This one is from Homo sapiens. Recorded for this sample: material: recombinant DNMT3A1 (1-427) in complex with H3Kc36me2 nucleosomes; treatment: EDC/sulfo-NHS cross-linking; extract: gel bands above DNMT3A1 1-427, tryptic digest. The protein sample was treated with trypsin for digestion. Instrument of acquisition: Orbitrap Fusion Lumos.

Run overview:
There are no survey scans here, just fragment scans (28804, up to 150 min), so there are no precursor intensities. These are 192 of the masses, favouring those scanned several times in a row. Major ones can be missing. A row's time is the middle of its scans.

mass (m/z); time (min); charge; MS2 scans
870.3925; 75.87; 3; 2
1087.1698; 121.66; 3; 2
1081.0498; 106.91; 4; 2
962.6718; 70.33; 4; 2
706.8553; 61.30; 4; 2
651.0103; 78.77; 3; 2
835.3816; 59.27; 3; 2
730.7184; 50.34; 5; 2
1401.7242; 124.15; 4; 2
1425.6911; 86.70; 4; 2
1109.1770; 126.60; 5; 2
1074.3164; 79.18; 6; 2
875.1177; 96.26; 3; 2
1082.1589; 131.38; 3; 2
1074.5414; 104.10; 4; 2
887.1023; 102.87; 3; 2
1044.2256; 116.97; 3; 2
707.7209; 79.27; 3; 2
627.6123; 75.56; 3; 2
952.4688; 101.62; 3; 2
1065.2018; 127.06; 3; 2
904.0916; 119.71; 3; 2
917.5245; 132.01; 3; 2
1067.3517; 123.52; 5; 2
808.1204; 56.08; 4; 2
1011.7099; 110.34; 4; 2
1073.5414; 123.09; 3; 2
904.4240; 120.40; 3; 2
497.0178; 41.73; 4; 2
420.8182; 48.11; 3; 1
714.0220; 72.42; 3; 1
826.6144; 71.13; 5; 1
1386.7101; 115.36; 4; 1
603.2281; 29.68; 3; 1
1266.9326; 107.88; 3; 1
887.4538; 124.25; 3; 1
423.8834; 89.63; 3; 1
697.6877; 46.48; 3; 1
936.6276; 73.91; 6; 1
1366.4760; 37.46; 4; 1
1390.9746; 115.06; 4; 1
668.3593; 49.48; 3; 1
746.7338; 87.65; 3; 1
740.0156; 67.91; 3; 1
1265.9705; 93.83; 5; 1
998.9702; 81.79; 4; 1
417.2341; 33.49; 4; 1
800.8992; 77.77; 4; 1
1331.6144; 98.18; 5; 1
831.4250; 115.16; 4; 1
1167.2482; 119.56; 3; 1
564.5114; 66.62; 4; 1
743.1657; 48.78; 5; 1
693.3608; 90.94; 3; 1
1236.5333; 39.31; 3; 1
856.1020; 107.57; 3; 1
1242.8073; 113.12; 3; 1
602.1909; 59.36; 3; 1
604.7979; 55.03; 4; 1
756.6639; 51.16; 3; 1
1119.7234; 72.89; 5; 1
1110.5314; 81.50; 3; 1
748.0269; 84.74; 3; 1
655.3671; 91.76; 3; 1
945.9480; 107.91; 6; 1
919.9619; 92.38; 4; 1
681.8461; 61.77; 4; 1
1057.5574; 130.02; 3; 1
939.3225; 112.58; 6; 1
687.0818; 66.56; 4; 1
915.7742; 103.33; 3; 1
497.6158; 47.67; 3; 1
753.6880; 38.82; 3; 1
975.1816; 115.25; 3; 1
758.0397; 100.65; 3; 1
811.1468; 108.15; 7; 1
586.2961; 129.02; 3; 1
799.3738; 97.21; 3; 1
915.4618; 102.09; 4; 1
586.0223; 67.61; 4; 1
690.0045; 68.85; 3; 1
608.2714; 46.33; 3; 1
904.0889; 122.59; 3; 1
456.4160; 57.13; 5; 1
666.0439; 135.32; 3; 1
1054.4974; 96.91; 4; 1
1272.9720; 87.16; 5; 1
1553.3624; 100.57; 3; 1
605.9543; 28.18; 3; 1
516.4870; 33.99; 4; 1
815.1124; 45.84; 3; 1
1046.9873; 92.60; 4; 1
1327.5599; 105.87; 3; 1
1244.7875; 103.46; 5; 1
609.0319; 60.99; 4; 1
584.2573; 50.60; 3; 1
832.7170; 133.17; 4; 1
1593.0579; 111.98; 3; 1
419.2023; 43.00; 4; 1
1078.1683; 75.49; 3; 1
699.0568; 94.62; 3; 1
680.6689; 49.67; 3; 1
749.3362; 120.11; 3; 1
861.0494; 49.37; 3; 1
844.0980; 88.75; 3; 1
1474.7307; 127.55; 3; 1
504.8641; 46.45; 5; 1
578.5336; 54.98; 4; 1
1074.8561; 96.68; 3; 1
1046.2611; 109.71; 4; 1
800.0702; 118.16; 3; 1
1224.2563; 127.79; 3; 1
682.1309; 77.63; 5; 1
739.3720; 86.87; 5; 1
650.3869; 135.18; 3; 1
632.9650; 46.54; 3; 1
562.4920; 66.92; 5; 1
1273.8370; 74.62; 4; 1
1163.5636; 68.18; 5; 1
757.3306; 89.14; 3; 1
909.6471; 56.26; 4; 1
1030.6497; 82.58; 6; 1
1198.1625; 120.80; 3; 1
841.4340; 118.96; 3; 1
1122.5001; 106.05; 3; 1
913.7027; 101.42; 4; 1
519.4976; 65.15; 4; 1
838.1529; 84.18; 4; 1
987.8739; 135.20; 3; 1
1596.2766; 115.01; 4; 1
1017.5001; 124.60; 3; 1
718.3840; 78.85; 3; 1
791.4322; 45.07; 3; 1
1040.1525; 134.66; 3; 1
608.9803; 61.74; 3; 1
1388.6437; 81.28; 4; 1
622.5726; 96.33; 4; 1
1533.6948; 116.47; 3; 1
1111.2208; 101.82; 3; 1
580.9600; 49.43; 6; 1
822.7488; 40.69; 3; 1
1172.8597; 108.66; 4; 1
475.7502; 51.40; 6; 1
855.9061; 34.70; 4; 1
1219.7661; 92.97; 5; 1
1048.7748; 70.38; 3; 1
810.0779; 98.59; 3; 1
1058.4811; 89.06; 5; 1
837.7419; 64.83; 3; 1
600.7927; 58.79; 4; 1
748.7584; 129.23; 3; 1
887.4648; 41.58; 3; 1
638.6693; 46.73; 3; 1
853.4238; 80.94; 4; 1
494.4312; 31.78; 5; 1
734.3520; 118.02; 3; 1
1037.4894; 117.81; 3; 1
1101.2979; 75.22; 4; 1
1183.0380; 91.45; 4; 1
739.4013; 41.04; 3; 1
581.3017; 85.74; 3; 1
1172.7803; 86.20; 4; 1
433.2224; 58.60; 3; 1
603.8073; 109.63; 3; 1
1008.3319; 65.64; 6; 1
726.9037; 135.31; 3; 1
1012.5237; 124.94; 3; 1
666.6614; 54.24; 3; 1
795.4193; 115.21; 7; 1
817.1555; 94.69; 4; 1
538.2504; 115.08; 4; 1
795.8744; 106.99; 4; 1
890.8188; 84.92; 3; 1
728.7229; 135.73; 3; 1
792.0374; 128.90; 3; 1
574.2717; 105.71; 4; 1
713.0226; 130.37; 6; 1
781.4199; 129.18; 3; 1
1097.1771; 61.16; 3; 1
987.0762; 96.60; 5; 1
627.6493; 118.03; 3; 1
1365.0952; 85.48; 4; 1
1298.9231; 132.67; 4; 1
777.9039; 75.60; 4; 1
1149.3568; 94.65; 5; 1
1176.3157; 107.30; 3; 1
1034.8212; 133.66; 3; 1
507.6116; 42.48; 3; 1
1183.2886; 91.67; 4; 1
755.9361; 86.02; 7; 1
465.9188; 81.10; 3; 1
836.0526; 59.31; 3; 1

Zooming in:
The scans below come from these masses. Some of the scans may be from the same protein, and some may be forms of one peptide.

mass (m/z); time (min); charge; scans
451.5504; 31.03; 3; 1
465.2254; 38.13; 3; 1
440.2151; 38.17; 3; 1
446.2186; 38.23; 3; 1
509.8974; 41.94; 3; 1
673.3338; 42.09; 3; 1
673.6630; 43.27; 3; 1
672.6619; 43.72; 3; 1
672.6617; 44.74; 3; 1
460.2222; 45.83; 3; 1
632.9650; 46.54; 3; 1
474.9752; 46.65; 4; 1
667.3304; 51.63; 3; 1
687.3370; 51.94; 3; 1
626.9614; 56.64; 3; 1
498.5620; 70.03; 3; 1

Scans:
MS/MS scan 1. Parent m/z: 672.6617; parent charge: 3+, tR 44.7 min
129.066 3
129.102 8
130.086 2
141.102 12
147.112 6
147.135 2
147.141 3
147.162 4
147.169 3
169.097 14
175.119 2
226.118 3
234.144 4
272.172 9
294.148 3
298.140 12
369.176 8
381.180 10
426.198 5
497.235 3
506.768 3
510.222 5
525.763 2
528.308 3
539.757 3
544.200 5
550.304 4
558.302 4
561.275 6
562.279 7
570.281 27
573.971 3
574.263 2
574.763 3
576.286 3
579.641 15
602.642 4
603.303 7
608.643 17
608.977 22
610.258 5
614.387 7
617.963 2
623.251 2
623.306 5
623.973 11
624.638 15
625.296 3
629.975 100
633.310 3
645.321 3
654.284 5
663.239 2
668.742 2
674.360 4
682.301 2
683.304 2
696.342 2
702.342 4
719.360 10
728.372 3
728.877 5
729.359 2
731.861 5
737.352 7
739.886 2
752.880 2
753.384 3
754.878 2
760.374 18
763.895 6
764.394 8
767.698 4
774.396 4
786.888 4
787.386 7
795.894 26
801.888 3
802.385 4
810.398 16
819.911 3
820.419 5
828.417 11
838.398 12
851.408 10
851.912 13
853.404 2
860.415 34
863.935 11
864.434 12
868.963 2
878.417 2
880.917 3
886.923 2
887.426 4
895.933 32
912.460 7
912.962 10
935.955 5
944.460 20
Proposed sequence: GAPAEAGKEQKE[-18.0106]TNIESM[+15.9949]K
Probability: 0.50
Could also be: GAPAEAGKE[-18.0106]QKETNIESM[+15.9949]K [0.30]
The doubt is over which residue is modified.
What each peak is for the first candidate: 147.112 y1; 294.148 y2; 381.180 y3; 510.222 y4; 623.306 y5; 737.352 y6; 369.176 y6++; 838.398 y7; 731.861 y12++; 760.374 y13++; 795.894 y14++; 860.415 y15++; 895.933 y16++; 944.460 y17++; 629.975 y17+++; 129.066 b2; 226.118 b3; 426.198 b5; 497.235 b6; 129.102 y1-H2O; 130.086 y1-NH3; 774.396 y7-CH4SO; 728.372 y13-CH4SO++; 763.895 y14-CH4SO++; 786.888 y14-H2O++; 787.386 y14-NH3++; 828.417 y15-CH4SO++; 851.408 y15-H2O++; 863.935 y16-CH4SO++; 886.923 y16-H2O++; 887.426 y16-NH3++; 912.460 y17-CH4SO++; 525.763 b11-NH3++; 853.404 b17-NH3++; 298.140 internal-PAE; 764.394 y14-CH4SO++ iso1; 851.912 y15-H2O++ iso1; 864.434 y16-CH4SO++ iso1; 912.962 y17-CH4SO++ iso1

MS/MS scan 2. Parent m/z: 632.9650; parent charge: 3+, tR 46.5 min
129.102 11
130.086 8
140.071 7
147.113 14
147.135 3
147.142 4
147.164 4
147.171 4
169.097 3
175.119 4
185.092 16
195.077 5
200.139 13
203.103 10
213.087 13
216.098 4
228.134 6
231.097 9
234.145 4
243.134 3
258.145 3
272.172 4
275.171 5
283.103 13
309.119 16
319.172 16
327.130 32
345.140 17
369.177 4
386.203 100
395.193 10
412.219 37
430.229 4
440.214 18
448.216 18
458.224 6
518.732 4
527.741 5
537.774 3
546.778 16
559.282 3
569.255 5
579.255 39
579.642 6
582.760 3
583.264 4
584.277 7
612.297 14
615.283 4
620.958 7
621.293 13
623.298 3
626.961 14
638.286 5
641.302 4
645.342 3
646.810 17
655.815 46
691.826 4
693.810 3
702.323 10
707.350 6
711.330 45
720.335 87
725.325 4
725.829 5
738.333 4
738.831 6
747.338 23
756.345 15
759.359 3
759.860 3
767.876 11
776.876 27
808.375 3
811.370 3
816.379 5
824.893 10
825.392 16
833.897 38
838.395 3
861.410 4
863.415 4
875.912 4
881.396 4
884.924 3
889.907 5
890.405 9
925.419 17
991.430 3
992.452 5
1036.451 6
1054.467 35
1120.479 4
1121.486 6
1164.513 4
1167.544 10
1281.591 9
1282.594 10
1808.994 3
Proposed sequence: EQKETNIESMKMEGSR
Probability: 0.99
What each peak is: 175.119 y1; 319.172 y3; 448.216 y4; 579.255 y5; 707.350 y6; 838.395 y7; 925.419 y8; 1054.467 y9; 527.741 y9++; 1167.544 y10; 584.277 y10++; 1281.591 y11; 641.302 y11++; 691.826 y12++; 756.345 y13++; 386.203 b3; 216.098 y4-NH3++; 1036.451 y9-H2O; 518.732 y9-H2O++; 747.338 y13-H2O++; 875.912 y15-NH3++; 369.177 b3-NH3; 185.092 b3-NH3++; 626.961 parent-H2O+++; 327.130 internal-ETN-H2O; 345.140 internal-ETN; 458.224 internal-ETNI; 1282.594 y11 iso1

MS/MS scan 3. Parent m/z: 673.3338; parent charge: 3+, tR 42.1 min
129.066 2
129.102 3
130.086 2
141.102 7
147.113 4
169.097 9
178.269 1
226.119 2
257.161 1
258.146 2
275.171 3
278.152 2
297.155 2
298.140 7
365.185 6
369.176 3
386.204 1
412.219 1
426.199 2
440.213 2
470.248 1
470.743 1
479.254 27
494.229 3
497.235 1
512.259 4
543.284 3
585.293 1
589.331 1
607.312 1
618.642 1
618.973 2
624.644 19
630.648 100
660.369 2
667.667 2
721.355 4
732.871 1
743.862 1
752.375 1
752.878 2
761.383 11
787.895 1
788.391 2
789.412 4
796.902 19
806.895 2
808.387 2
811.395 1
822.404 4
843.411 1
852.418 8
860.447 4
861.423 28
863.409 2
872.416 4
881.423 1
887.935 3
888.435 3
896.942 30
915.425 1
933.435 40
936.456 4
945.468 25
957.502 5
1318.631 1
Proposed sequence: GAPAEAGKEQKETNIESMK
Probability: 0.99
What each peak is: 147.113 y1; 278.152 y2; 365.185 y3; 494.229 y4; 607.312 y5; 721.355 y6; 822.404 y7; 732.871 y12++; 761.383 y13++; 796.902 y14++; 861.423 y15++; 896.942 y16++; 945.468 y17++; 630.648 y17+++; 129.066 b2; 226.119 b3; 297.155 b4; 426.199 b5; 497.235 b6; 811.395 b9; 129.102 y1-H2O; 130.086 y1-NH3; 933.435 y8-H2O; 1318.631 y11-H2O; 752.375 y13-H2O++; 787.895 y14-H2O++; 788.391 y14-NH3++; 852.418 y15-H2O++; 887.935 y16-H2O++; 888.435 y16-NH3++; 141.102 internal-AP-CO; 169.097 internal-AP; 257.161 internal-QK; 258.146 internal-KE; 298.140 internal-PAE; 369.176 internal-APAE; 386.204 internal-KEQ; 752.878 y13-H2O++ iso1

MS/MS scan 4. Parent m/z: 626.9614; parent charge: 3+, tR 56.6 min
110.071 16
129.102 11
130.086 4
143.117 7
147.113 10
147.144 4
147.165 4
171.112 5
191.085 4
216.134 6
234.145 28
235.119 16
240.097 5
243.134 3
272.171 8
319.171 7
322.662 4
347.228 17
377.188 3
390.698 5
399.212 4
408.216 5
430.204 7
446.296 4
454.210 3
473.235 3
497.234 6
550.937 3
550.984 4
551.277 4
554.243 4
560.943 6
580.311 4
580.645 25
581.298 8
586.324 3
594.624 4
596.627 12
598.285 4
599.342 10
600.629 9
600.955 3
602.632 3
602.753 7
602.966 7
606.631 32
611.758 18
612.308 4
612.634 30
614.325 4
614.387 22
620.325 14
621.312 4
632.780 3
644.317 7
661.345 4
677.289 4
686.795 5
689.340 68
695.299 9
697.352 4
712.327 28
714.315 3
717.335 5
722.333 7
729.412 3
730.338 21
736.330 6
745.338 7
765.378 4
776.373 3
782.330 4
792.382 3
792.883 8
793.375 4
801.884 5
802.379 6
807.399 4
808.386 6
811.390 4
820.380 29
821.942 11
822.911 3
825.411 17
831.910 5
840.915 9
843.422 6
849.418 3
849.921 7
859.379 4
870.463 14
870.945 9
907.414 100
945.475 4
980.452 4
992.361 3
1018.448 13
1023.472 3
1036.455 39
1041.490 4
Compared with scan 2, this peptide measures about 18.01 Da lighter. Recurring here: scan 2's y3. Moved by the same mass: that scan's y4 to 430.204, y6 to 689.340, y7 to 820.380, y8 to 907.414, y9 to 1036.455.
Proposed sequence: EQKETNIESMKME[-18.0106]GSR
Probability: 0.70
What each peak is: 319.171 y3; 430.204 y4; 689.340 y6; 820.380 y7; 907.414 y8; 454.210 y8++; 1036.455 y9; 811.390 y14++; 730.338 b6; 843.422 b7; 1018.448 y9-H2O; 240.097 b2-H2O; 497.234 b4-H2O; 598.285 b5-H2O; 712.327 b6-H2O; 825.411 b7-H2O; 1041.490 b9-H2O; 473.235 internal-KETN

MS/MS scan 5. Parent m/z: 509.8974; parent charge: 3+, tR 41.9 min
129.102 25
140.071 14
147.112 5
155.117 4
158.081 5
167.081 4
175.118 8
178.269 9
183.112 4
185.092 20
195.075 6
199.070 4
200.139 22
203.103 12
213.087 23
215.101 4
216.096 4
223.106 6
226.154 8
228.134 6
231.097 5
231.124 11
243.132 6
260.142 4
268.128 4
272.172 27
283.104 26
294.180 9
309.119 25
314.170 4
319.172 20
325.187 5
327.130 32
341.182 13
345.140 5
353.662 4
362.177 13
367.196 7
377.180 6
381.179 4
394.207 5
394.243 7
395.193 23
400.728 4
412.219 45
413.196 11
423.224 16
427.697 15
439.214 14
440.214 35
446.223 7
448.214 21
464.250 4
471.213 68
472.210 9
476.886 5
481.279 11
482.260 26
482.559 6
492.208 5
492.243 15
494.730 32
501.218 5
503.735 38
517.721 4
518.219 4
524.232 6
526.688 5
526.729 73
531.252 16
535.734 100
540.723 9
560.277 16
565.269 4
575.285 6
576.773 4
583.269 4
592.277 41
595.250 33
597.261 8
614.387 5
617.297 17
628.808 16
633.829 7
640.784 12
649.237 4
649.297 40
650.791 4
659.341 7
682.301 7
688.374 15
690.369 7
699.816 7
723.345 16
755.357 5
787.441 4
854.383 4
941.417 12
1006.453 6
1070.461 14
Against scan 2, this peptide measures about 369.20 Da lighter. The peaks in common include that scan's y1, y3 and y4.
Proposed sequence: ETNIESMKM[+15.9949]EGSR
Probability: 0.99
What each peak is: 175.118 y1; 319.172 y3; 448.214 y4; 595.250 y5; 723.345 y6; 362.177 y6++; 854.383 y7; 427.697 y7++; 941.417 y8; 471.213 y8++; 1070.461 y9; 535.734 y9++; 592.277 y10++; 649.297 y11++; 699.816 y12++; 231.097 b2; 345.140 b3; 216.096 y4-NH3++; 531.252 y5-CH4SO; 353.662 y6-NH3++; 439.214 y8-CH4SO++; 503.735 y9-CH4SO++; 526.729 y9-H2O++; 560.277 y10-CH4SO++; 583.269 y10-H2O++; 617.297 y11-CH4SO++; 640.784 y11-NH3++; 213.087 b2-H2O; 327.130 b3-H2O; 440.214 b4-H2O; 203.103 a2; 200.139 internal-NI-CO; 228.134 internal-NI; 243.132 internal-IE; 260.142 internal-MK

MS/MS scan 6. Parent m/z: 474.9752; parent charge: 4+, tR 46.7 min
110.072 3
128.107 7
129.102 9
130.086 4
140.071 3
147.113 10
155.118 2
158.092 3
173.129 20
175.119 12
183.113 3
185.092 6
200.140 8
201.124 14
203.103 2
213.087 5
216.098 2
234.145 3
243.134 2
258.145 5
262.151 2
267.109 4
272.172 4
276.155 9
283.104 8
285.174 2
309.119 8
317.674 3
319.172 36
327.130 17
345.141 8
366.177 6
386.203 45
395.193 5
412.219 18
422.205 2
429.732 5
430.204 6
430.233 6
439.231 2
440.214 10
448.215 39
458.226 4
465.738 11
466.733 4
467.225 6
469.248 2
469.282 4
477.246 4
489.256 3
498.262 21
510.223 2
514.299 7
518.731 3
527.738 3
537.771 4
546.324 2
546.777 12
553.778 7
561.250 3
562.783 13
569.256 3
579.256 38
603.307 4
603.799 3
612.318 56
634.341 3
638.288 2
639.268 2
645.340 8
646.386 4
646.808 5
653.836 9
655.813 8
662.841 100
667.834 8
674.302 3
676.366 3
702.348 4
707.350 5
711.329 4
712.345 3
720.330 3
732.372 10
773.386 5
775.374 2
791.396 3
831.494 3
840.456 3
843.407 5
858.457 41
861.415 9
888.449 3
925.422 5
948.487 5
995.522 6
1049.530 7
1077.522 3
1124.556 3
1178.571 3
The same neutral mass as scan 2, in a different charge state and at about the same time. Shared peaks include scan 2's b3, y1, y3, y4, y5, y6, y8 and y9++.
Proposed sequence: EQKETNIESMKMEGSR
Probability: 0.99
What each peak is: 175.119 y1; 262.151 y2; 319.172 y3; 448.215 y4; 579.256 y5; 707.350 y6; 925.422 y8; 527.738 y9++; 386.203 b3; 440.214 b11+++; 158.092 y1-NH3; 430.204 y4-H2O; 216.098 y4-NH3++; 561.250 y5-H2O; 518.731 y9-H2O++; 185.092 b3-NH3++; 327.130 internal-ETN-H2O; 345.141 internal-ETN; 458.226 internal-ETNI

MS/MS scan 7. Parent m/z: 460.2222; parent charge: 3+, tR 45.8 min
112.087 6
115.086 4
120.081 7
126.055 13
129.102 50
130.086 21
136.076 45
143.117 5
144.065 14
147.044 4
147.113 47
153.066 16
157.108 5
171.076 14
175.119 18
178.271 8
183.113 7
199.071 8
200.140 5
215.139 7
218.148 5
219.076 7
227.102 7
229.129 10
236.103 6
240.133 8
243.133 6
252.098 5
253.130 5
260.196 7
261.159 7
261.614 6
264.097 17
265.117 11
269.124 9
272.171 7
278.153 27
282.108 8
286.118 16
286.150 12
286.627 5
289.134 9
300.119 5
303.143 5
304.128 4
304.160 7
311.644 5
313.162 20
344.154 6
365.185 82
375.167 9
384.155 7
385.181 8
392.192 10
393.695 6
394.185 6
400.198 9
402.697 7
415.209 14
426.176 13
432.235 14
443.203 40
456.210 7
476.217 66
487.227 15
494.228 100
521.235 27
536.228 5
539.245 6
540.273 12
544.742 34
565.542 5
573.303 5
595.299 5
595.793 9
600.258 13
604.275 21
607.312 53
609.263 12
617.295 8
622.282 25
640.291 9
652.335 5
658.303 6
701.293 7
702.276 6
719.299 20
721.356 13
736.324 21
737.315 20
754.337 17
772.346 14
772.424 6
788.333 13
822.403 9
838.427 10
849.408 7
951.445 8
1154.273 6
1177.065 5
Relative to scan 3, the neutral mass is about 639.33 Da lighter. Shared peaks include that scan's y1, y2, y3, y4, y5, y6 and y7.
Proposed sequence: [+42.0106]-EQKETNIESMK
Probability: 0.80
What each peak is: 147.113 y1; 278.153 y2; 365.185 y3; 494.228 y4; 607.312 y5; 304.160 y5++; 721.356 y6; 822.403 y7; 951.445 y8; 540.273 y9++; 300.119 b2; 658.303 b5; 772.346 b6; 129.102 y1-H2O; 130.086 y1-NH3; 476.217 y4-H2O; 402.697 y7-H2O++; 595.299 y10-H2O++; 595.793 y10-NH3++; 282.108 b2-H2O; 539.245 b4-H2O; 640.291 b5-H2O; 754.337 b6-H2O; 144.065 a1

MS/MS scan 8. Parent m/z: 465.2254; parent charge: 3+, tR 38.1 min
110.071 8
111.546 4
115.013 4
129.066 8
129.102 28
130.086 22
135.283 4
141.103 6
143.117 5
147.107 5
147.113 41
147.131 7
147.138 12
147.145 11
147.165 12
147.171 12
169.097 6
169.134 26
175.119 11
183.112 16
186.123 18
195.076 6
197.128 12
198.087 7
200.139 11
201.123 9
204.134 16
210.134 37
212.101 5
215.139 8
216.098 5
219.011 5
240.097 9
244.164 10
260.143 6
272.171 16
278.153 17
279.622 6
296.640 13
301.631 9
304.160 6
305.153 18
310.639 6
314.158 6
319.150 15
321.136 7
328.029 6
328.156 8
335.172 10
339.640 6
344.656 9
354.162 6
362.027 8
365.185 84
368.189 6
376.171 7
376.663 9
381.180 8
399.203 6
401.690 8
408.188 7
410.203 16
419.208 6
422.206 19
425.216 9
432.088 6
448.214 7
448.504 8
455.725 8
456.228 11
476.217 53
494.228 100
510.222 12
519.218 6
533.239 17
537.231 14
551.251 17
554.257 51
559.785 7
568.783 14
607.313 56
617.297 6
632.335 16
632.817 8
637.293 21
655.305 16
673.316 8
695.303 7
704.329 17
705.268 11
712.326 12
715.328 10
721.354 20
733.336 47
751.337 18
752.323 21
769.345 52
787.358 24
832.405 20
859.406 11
Relative to scan 3, the neutral mass is about 624.33 Da lighter. Recurring here: that scan's y1, y2, y3, y4, y5 and y6.
Proposed sequence: EQKE[+57.0215]TNIESMK
Probability: 0.55
Could also be: EQK[+57.0215]ETNIESMK [0.20]
The doubt is over which residue is modified.
What each peak is for the first candidate: 147.113 y1; 278.153 y2; 365.185 y3; 494.228 y4; 607.313 y5; 304.160 y5++; 721.354 y6; 568.783 y9++; 632.817 y10++; 673.316 b5; 787.358 b6; 129.102 y1-H2O; 130.086 y1-NH3; 260.143 y2-H2O; 476.217 y4-H2O; 704.329 y6-NH3; 240.097 b2-H2O; 368.189 b3-H2O; 554.257 b4-H2O; 655.305 b5-H2O; 328.156 b5-H2O++; 769.345 b6-H2O; 198.087 internal-TN-H2O; 216.098 internal-TN

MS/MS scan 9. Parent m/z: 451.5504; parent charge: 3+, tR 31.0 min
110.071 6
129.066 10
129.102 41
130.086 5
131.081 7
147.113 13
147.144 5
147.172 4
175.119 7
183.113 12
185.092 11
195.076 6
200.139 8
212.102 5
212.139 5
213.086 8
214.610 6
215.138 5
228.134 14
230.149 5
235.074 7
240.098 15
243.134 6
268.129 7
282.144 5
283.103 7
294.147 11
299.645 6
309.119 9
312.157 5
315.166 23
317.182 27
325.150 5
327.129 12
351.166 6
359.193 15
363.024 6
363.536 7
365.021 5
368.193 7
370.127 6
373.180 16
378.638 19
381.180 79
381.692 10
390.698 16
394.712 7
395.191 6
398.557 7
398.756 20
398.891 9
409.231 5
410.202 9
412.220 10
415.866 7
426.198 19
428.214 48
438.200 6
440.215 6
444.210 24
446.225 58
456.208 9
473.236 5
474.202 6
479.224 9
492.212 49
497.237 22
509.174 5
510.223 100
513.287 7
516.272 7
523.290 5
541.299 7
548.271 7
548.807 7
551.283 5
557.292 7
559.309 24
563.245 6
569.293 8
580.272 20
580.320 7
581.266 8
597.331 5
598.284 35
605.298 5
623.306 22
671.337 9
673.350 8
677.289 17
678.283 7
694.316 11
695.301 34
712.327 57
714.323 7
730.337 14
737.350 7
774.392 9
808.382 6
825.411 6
Compared with scan 2, the neutral mass is about 544.24 Da lighter. Shifted by that mass, divided by the ion's charge: scan 2's y7 to 294.147 (y2 here), y8 to 381.180 (y3 here), y9 to 510.223 (y4 here), y10 to 623.306 (y5 here), y10++ to 312.157 (y5++ here).
Proposed sequence: EQKETNIESM[+15.9949]K
Probability: 0.99
What each peak is: 147.113 y1; 294.147 y2; 381.180 y3; 510.223 y4; 623.306 y5; 312.157 y5++; 737.350 y6; 548.271 y9++; 730.337 b6; 129.102 y1-H2O; 130.086 y1-NH3; 230.149 y2-CH4SO; 317.182 y3-CH4SO; 446.225 y4-CH4SO; 492.212 y4-H2O; 559.309 y5-CH4SO; 605.298 y5-H2O; 673.350 y6-CH4SO; 516.272 y9-CH4SO++; 240.098 b2-H2O; 368.193 b3-H2O; 185.092 b3-NH3++; 497.237 b4-H2O; 598.284 b5-H2O; 299.645 b5-H2O++; 712.327 b6-H2O; 825.411 b7-H2O; 359.193 internal-KET; 444.210 internal-NIES; 473.236 internal-KETN

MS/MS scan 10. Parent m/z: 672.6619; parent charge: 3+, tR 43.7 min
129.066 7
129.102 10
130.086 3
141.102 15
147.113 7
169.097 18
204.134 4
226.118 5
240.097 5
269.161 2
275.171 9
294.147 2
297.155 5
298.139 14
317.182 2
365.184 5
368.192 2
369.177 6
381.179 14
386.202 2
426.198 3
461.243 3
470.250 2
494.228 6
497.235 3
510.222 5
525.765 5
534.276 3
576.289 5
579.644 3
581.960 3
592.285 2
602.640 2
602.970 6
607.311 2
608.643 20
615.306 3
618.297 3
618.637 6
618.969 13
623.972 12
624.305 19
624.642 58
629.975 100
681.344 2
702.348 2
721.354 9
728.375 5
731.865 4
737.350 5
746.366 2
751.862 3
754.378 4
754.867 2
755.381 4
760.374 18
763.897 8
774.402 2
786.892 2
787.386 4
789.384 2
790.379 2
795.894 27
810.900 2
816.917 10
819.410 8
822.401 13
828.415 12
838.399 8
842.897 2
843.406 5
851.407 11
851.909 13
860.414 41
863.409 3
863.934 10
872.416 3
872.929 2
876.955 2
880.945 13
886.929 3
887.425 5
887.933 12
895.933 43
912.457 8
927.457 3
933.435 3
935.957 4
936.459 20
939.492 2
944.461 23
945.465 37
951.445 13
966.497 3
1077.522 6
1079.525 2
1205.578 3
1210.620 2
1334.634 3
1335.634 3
Relative to scan 3, this peptide measures about 2.02 Da lighter. The peaks in common include that scan's b2, b3, b4, b5, b6 and y1. Shifted by that mass, divided by the ion's charge: scan 3's y12++ to 731.865, y13++ to 760.374, y14++ to 795.894, y15++ to 860.414, y16++ to 895.933.
Proposed sequence: GAPAEAGKEQKE[-18.0106]TNIESM[+15.9949]K
Probability: 0.85
What each peak is: 147.113 y1; 294.147 y2; 381.179 y3; 510.222 y4; 737.350 y6; 369.177 y6++; 838.399 y7; 1077.522 y9; 1205.578 y10; 1334.634 y11; 731.865 y12++; 760.374 y13++; 795.894 y14++; 860.414 y15++; 895.933 y16++; 944.461 y17++; 629.975 y17+++; 129.066 b2; 226.118 b3; 297.155 b4; 426.198 b5; 497.235 b6; 534.276 b11++; 129.102 y1-H2O; 130.086 y1-NH3; 317.182 y3-CH4SO; 774.402 y7-CH4SO; 728.375 y13-CH4SO++; 751.862 y13-NH3++; 763.897 y14-CH4SO++; 786.892 y14-H2O++; 787.386 y14-NH3++; 828.415 y15-CH4SO++; 851.407 y15-H2O++; 851.909 y15-NH3++; 863.934 y16-CH4SO++; 886.929 y16-H2O++; 887.425 y16-NH3++; 912.457 y17-CH4SO++; 525.765 b11-NH3++; 269.161 a4; 298.139 internal-PAE; 368.192 internal-QKE[-18.0106]; 386.202 internal-KEQ; 1335.634 y11 iso1

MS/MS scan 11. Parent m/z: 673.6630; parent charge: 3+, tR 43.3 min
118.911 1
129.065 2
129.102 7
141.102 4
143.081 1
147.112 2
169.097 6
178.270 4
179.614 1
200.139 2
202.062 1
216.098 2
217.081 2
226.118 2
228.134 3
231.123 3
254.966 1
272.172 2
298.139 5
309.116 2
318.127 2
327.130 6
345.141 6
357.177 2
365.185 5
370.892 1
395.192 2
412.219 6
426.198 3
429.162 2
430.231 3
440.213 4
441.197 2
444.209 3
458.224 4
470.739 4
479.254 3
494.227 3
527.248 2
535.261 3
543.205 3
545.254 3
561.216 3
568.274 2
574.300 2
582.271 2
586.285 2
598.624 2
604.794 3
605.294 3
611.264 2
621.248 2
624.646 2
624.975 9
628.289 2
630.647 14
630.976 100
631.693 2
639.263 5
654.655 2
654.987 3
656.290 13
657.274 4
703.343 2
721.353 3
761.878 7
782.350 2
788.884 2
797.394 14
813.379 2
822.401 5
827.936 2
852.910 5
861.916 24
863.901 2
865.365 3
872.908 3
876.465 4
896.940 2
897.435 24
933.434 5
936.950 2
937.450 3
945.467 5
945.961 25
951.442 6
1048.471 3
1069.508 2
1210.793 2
Compared with scan 3, the neutral mass is about 0.99 Da heavier. Recurring here: scan 3's b2, b3, b5, y1, y3, y4, y6 and y7. Shifted by that mass, divided by the ion's charge: scan 3's y13++ to 761.878, y14++ to 797.394, y15++ to 861.916, y16++ to 897.435, y17++ to 945.961.
Proposed sequence: GAPAEAGKEQ[+0.9840]KETNIESMK
Probability: 0.90
What each peak is: 147.112 y1; 365.185 y3; 494.227 y4; 721.353 y6; 822.401 y7; 951.442 y8; 604.794 y10++; 761.878 y13++; 797.394 y14++; 861.916 y15++; 897.435 y16++; 598.624 y16+++; 945.961 y17++; 630.976 y17+++; 654.655 y18+++; 129.065 b2; 226.118 b3; 426.198 b5; 129.102 y1-H2O; 703.343 y6-H2O; 933.434 y8-H2O; 788.884 y14-NH3++; 852.910 y15-H2O++; 937.450 y17-NH3++; 298.139 internal-PAE; 327.130 internal-ETN-H2O; 345.141 internal-ETN; 357.177 internal-NIE; 444.209 internal-GKEQ[+0.9840]; 458.224 internal-ETNI; 605.294 y10++ iso1; 654.987 y18+++ iso1

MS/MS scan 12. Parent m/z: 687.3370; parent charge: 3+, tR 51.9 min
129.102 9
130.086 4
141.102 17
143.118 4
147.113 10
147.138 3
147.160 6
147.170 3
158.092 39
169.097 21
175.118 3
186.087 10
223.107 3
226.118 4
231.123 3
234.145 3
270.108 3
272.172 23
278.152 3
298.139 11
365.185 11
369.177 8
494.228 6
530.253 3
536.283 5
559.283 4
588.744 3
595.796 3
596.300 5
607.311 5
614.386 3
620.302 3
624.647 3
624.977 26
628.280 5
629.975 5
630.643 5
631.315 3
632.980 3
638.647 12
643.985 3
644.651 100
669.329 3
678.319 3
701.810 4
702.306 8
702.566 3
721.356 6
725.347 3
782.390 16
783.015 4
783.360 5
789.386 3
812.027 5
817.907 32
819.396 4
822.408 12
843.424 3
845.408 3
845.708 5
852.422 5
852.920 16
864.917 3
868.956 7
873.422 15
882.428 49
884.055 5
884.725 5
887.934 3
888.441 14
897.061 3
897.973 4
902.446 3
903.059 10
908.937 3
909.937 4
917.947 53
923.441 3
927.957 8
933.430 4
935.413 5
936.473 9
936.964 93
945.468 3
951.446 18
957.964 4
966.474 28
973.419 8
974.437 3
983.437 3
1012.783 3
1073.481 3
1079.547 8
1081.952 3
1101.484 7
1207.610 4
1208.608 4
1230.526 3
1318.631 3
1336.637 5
Compared with scan 3, the neutral mass is about 42.01 Da heavier. The peaks in common include that scan's b3, y1, y2, y3, y4, y5, y6 and y7. Shifted by that mass, divided by the ion's charge: scan 3's y13++ to 782.390, y14++ to 817.907, y15++ to 882.428, y16++ to 917.947, y17++ to 966.474.
Proposed sequence: GAPAEAGK[+42.0106]EQKETNIESMK
Probability: 0.90
What each peak is: 147.113 y1; 278.152 y2; 365.185 y3; 494.228 y4; 607.311 y5; 721.356 y6; 822.408 y7; 951.446 y8; 1079.547 y9; 1207.610 y10; 1336.637 y11; 782.390 y13++; 817.907 y14++; 882.428 y15++; 917.947 y16++; 966.474 y17++; 644.651 y17+++; 226.118 b3; 129.102 y1-H2O; 130.086 y1-NH3; 933.430 y8-H2O; 595.796 y10-NH3++; 1318.631 y11-H2O; 873.422 y15-H2O++; 908.937 y16-H2O++; 957.964 y17-NH3++; 298.139 internal-PAE; 369.177 internal-APAE; 596.300 internal-PAEAGK[+42.0106]; 143.118 Imm-K(ac); 1208.608 y10 iso1

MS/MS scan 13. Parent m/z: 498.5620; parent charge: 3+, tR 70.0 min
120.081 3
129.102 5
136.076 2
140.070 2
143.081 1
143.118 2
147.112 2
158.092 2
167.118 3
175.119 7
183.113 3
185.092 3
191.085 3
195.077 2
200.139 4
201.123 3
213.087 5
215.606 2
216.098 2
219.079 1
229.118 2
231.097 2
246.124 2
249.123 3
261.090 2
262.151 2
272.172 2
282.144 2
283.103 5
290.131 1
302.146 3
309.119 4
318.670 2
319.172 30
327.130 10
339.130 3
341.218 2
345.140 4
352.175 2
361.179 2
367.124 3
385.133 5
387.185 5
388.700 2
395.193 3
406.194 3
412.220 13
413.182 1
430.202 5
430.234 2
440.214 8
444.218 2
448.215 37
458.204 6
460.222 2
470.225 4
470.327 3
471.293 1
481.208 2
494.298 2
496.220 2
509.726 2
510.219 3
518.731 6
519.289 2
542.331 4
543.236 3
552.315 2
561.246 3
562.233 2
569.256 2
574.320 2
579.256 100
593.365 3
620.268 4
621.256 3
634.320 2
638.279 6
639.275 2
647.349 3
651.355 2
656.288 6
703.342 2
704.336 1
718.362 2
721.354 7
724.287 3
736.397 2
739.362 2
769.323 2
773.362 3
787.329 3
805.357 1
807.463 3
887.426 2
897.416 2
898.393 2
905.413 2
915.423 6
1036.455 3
Proposed sequence: ETNIES[-18.0106]MKMEGSR
Probability: 0.35
Could also be: ETNIE[-18.0106]SMKMEGSR [0.35]
The doubt is over which residue is modified.
What each peak is for the first candidate: 175.119 y1; 262.151 y2; 319.172 y3; 448.215 y4; 579.256 y5; 290.131 y5++; 1036.455 y9; 518.731 y9++; 231.097 b2; 345.140 b3; 656.288 b6; 787.329 b7; 915.423 b8; 158.092 y1-NH3; 302.146 y3-NH3; 430.202 y4-H2O; 215.606 y4-H2O++; 216.098 y4-NH3++; 561.246 y5-H2O; 562.233 y5-NH3; 509.726 y9-H2O++; 510.219 y9-NH3++; 213.087 b2-H2O; 327.130 b3-H2O; 440.214 b4-H2O; 569.256 b5-H2O; 638.279 b6-H2O; 769.323 b7-H2O; 897.416 b8-H2O; 898.393 b8-NH3; 887.426 a8; 261.090 internal-ME; 458.204 internal-ES[-18.0106]MK

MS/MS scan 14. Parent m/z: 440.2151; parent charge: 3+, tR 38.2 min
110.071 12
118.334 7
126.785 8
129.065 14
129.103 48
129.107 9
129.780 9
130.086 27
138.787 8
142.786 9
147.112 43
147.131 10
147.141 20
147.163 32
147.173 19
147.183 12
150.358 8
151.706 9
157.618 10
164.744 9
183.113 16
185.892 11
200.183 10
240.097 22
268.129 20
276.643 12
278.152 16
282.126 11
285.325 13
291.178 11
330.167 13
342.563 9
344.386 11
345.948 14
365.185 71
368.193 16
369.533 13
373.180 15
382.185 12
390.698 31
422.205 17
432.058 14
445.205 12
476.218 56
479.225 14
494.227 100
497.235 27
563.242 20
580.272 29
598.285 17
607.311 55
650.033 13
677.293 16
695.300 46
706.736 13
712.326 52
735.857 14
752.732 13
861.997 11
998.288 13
Compared with scan 3, the neutral mass is about 699.36 Da lighter. Shared peaks include scan 3's y1, y2, y3, y4 and y5.
Proposed sequence: [-18.0106]-EQKETNIESMK
Probability: 0.60
What each peak is: 147.112 y1; 278.152 y2; 365.185 y3; 494.227 y4; 607.311 y5; 240.097 b2; 368.193 b3; 497.235 b4; 598.285 b5; 712.326 b6; 129.103 y1-H2O; 130.086 y1-NH3; 476.218 y4-H2O; 479.225 b4-H2O; 580.272 b5-H2O; 695.300 b6-NH3; 330.167 internal-IES

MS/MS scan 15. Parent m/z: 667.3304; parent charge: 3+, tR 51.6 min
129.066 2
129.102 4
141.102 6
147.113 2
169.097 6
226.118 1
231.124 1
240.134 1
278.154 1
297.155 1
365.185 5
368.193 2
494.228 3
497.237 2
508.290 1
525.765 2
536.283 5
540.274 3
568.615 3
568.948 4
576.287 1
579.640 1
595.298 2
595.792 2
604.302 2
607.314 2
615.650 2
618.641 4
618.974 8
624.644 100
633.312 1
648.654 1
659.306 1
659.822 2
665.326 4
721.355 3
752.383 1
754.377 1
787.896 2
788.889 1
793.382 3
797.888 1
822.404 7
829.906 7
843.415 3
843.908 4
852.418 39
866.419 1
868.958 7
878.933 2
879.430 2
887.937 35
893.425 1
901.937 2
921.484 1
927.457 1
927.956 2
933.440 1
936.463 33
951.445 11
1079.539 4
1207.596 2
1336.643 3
Against scan 10, this peptide measures about 15.99 Da lighter. The peaks in common include scan 10's b2, b3, b4, b6 and y1. Shifted by that mass: that scan's y2 to 278.154, y3 to 365.185, y4 to 494.228, y6 to 721.355, y7 to 822.404.
Proposed sequence: GAPAEAGKE[-18.0106]QKETNIESMK
Probability: 0.80
What each peak is: 147.113 y1; 278.154 y2; 365.185 y3; 494.228 y4; 607.314 y5; 721.355 y6; 822.404 y7; 951.445 y8; 1079.539 y9; 540.274 y9++; 1207.596 y10; 604.302 y10++; 659.822 y11++; 752.383 y13++; 787.896 y14++; 852.418 y15++; 887.937 y16++; 936.463 y17++; 624.644 y17+++; 129.066 b2; 226.118 b3; 297.155 b4; 497.237 b6; 793.382 b9; 129.102 y1-H2O; 933.440 y8-H2O; 595.298 y10-H2O++; 595.792 y10-NH3++; 843.415 y15-H2O++; 843.908 y15-NH3++; 878.933 y16-H2O++; 879.430 y16-NH3++; 927.457 y17-H2O++; 927.956 y17-NH3++; 665.326 b8-NH3; 141.102 internal-AP-CO; 169.097 internal-AP; 240.134 internal-KE[-18.0106]; 368.193 internal-KE[-18.0106]Q

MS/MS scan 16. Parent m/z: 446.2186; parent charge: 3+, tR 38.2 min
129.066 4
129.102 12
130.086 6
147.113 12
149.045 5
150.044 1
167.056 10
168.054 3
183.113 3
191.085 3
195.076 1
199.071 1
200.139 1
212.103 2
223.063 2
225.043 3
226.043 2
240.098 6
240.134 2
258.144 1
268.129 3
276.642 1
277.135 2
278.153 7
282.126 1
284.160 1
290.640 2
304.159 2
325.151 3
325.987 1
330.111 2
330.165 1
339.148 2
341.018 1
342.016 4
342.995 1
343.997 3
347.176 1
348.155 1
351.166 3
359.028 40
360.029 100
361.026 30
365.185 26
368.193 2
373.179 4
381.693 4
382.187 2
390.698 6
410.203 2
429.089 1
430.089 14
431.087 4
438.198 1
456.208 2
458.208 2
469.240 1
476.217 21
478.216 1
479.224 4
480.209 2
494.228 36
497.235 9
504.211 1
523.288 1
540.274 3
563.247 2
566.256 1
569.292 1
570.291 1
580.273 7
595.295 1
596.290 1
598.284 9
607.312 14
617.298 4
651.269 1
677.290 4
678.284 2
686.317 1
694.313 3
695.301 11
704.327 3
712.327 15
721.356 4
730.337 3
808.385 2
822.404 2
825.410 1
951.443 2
Relative to scan 9, the neutral mass is about 16.00 Da lighter. The peaks in common include scan 9's b6 and y1. Shifted by that mass, divided by the ion's charge: scan 9's y2 to 278.153, y3 to 365.185, y4 to 494.228, y5 to 607.312, y5++ to 304.159.
Proposed sequence: EQKETNIESMK
Probability: 0.99
What each peak is: 147.113 y1; 278.153 y2; 365.185 y3; 494.228 y4; 607.312 y5; 304.159 y5++; 721.356 y6; 822.404 y7; 951.443 y8; 540.274 y9++; 730.337 b6; 129.102 y1-H2O; 130.086 y1-NH3; 347.176 y3-H2O; 348.155 y3-NH3; 476.217 y4-H2O; 704.327 y6-NH3; 595.295 y10-H2O++; 240.098 b2-H2O; 368.193 b3-H2O; 497.235 b4-H2O; 598.284 b5-H2O; 712.327 b6-H2O; 825.410 b7-H2O; 330.165 internal-IES

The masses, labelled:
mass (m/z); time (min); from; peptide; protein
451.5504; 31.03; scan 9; EQKETNIESM[+15.9949]K; DNMT3A
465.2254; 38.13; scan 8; EQKE[+57.0215]TNIESMK (uncertain); DNMT3A, if the peptide is right
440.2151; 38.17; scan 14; [-18.0106]-EQKETNIESMK (uncertain); DNMT3A, if the peptide is right
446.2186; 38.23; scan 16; EQKETNIESMK; DNMT3A
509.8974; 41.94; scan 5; ETNIESMKM[+15.9949]EGSR; DNMT3A
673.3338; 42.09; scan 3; GAPAEAGKEQKETNIESMK; DNMT3A
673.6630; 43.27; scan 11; GAPAEAGKEQ[+0.9840]KETNIESMK; DNMT3A
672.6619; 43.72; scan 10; GAPAEAGKEQKE[-18.0106]TNIESM[+15.9949]K; DNMT3A
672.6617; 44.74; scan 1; GAPAEAGKEQKE[-18.0106]TNIESM[+15.9949]K (uncertain); DNMT3A, if the peptide is right
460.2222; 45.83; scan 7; [+42.0106]-EQKETNIESMK (uncertain); DNMT3A, if the peptide is right
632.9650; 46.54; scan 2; EQKETNIESMKMEGSR; DNMT3A
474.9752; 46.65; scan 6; EQKETNIESMKMEGSR; DNMT3A
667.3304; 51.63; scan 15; GAPAEAGKE[-18.0106]QKETNIESMK (uncertain); DNMT3A, if the peptide is right
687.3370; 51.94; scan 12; GAPAEAGK[+42.0106]EQKETNIESMK; DNMT3A
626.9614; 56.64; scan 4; EQKETNIESMKME[-18.0106]GSR (uncertain); DNMT3A, if the peptide is right
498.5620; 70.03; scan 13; ETNIES[-18.0106]MKMEGSR (only a guess); DNMT3A, if the peptide is right

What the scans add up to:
- Scans 2, 3, 5, 6, 9, 10, 11, 12 and 16: 4 peptides of DNA (cytosine-5)-methyltransferase 3A (DNMT3A, Q9Y6K1). These scans cover residues 144-167 of its 912 residues. Scans 1, 4, 7, 8, 13, 14 and 15 may belong here too.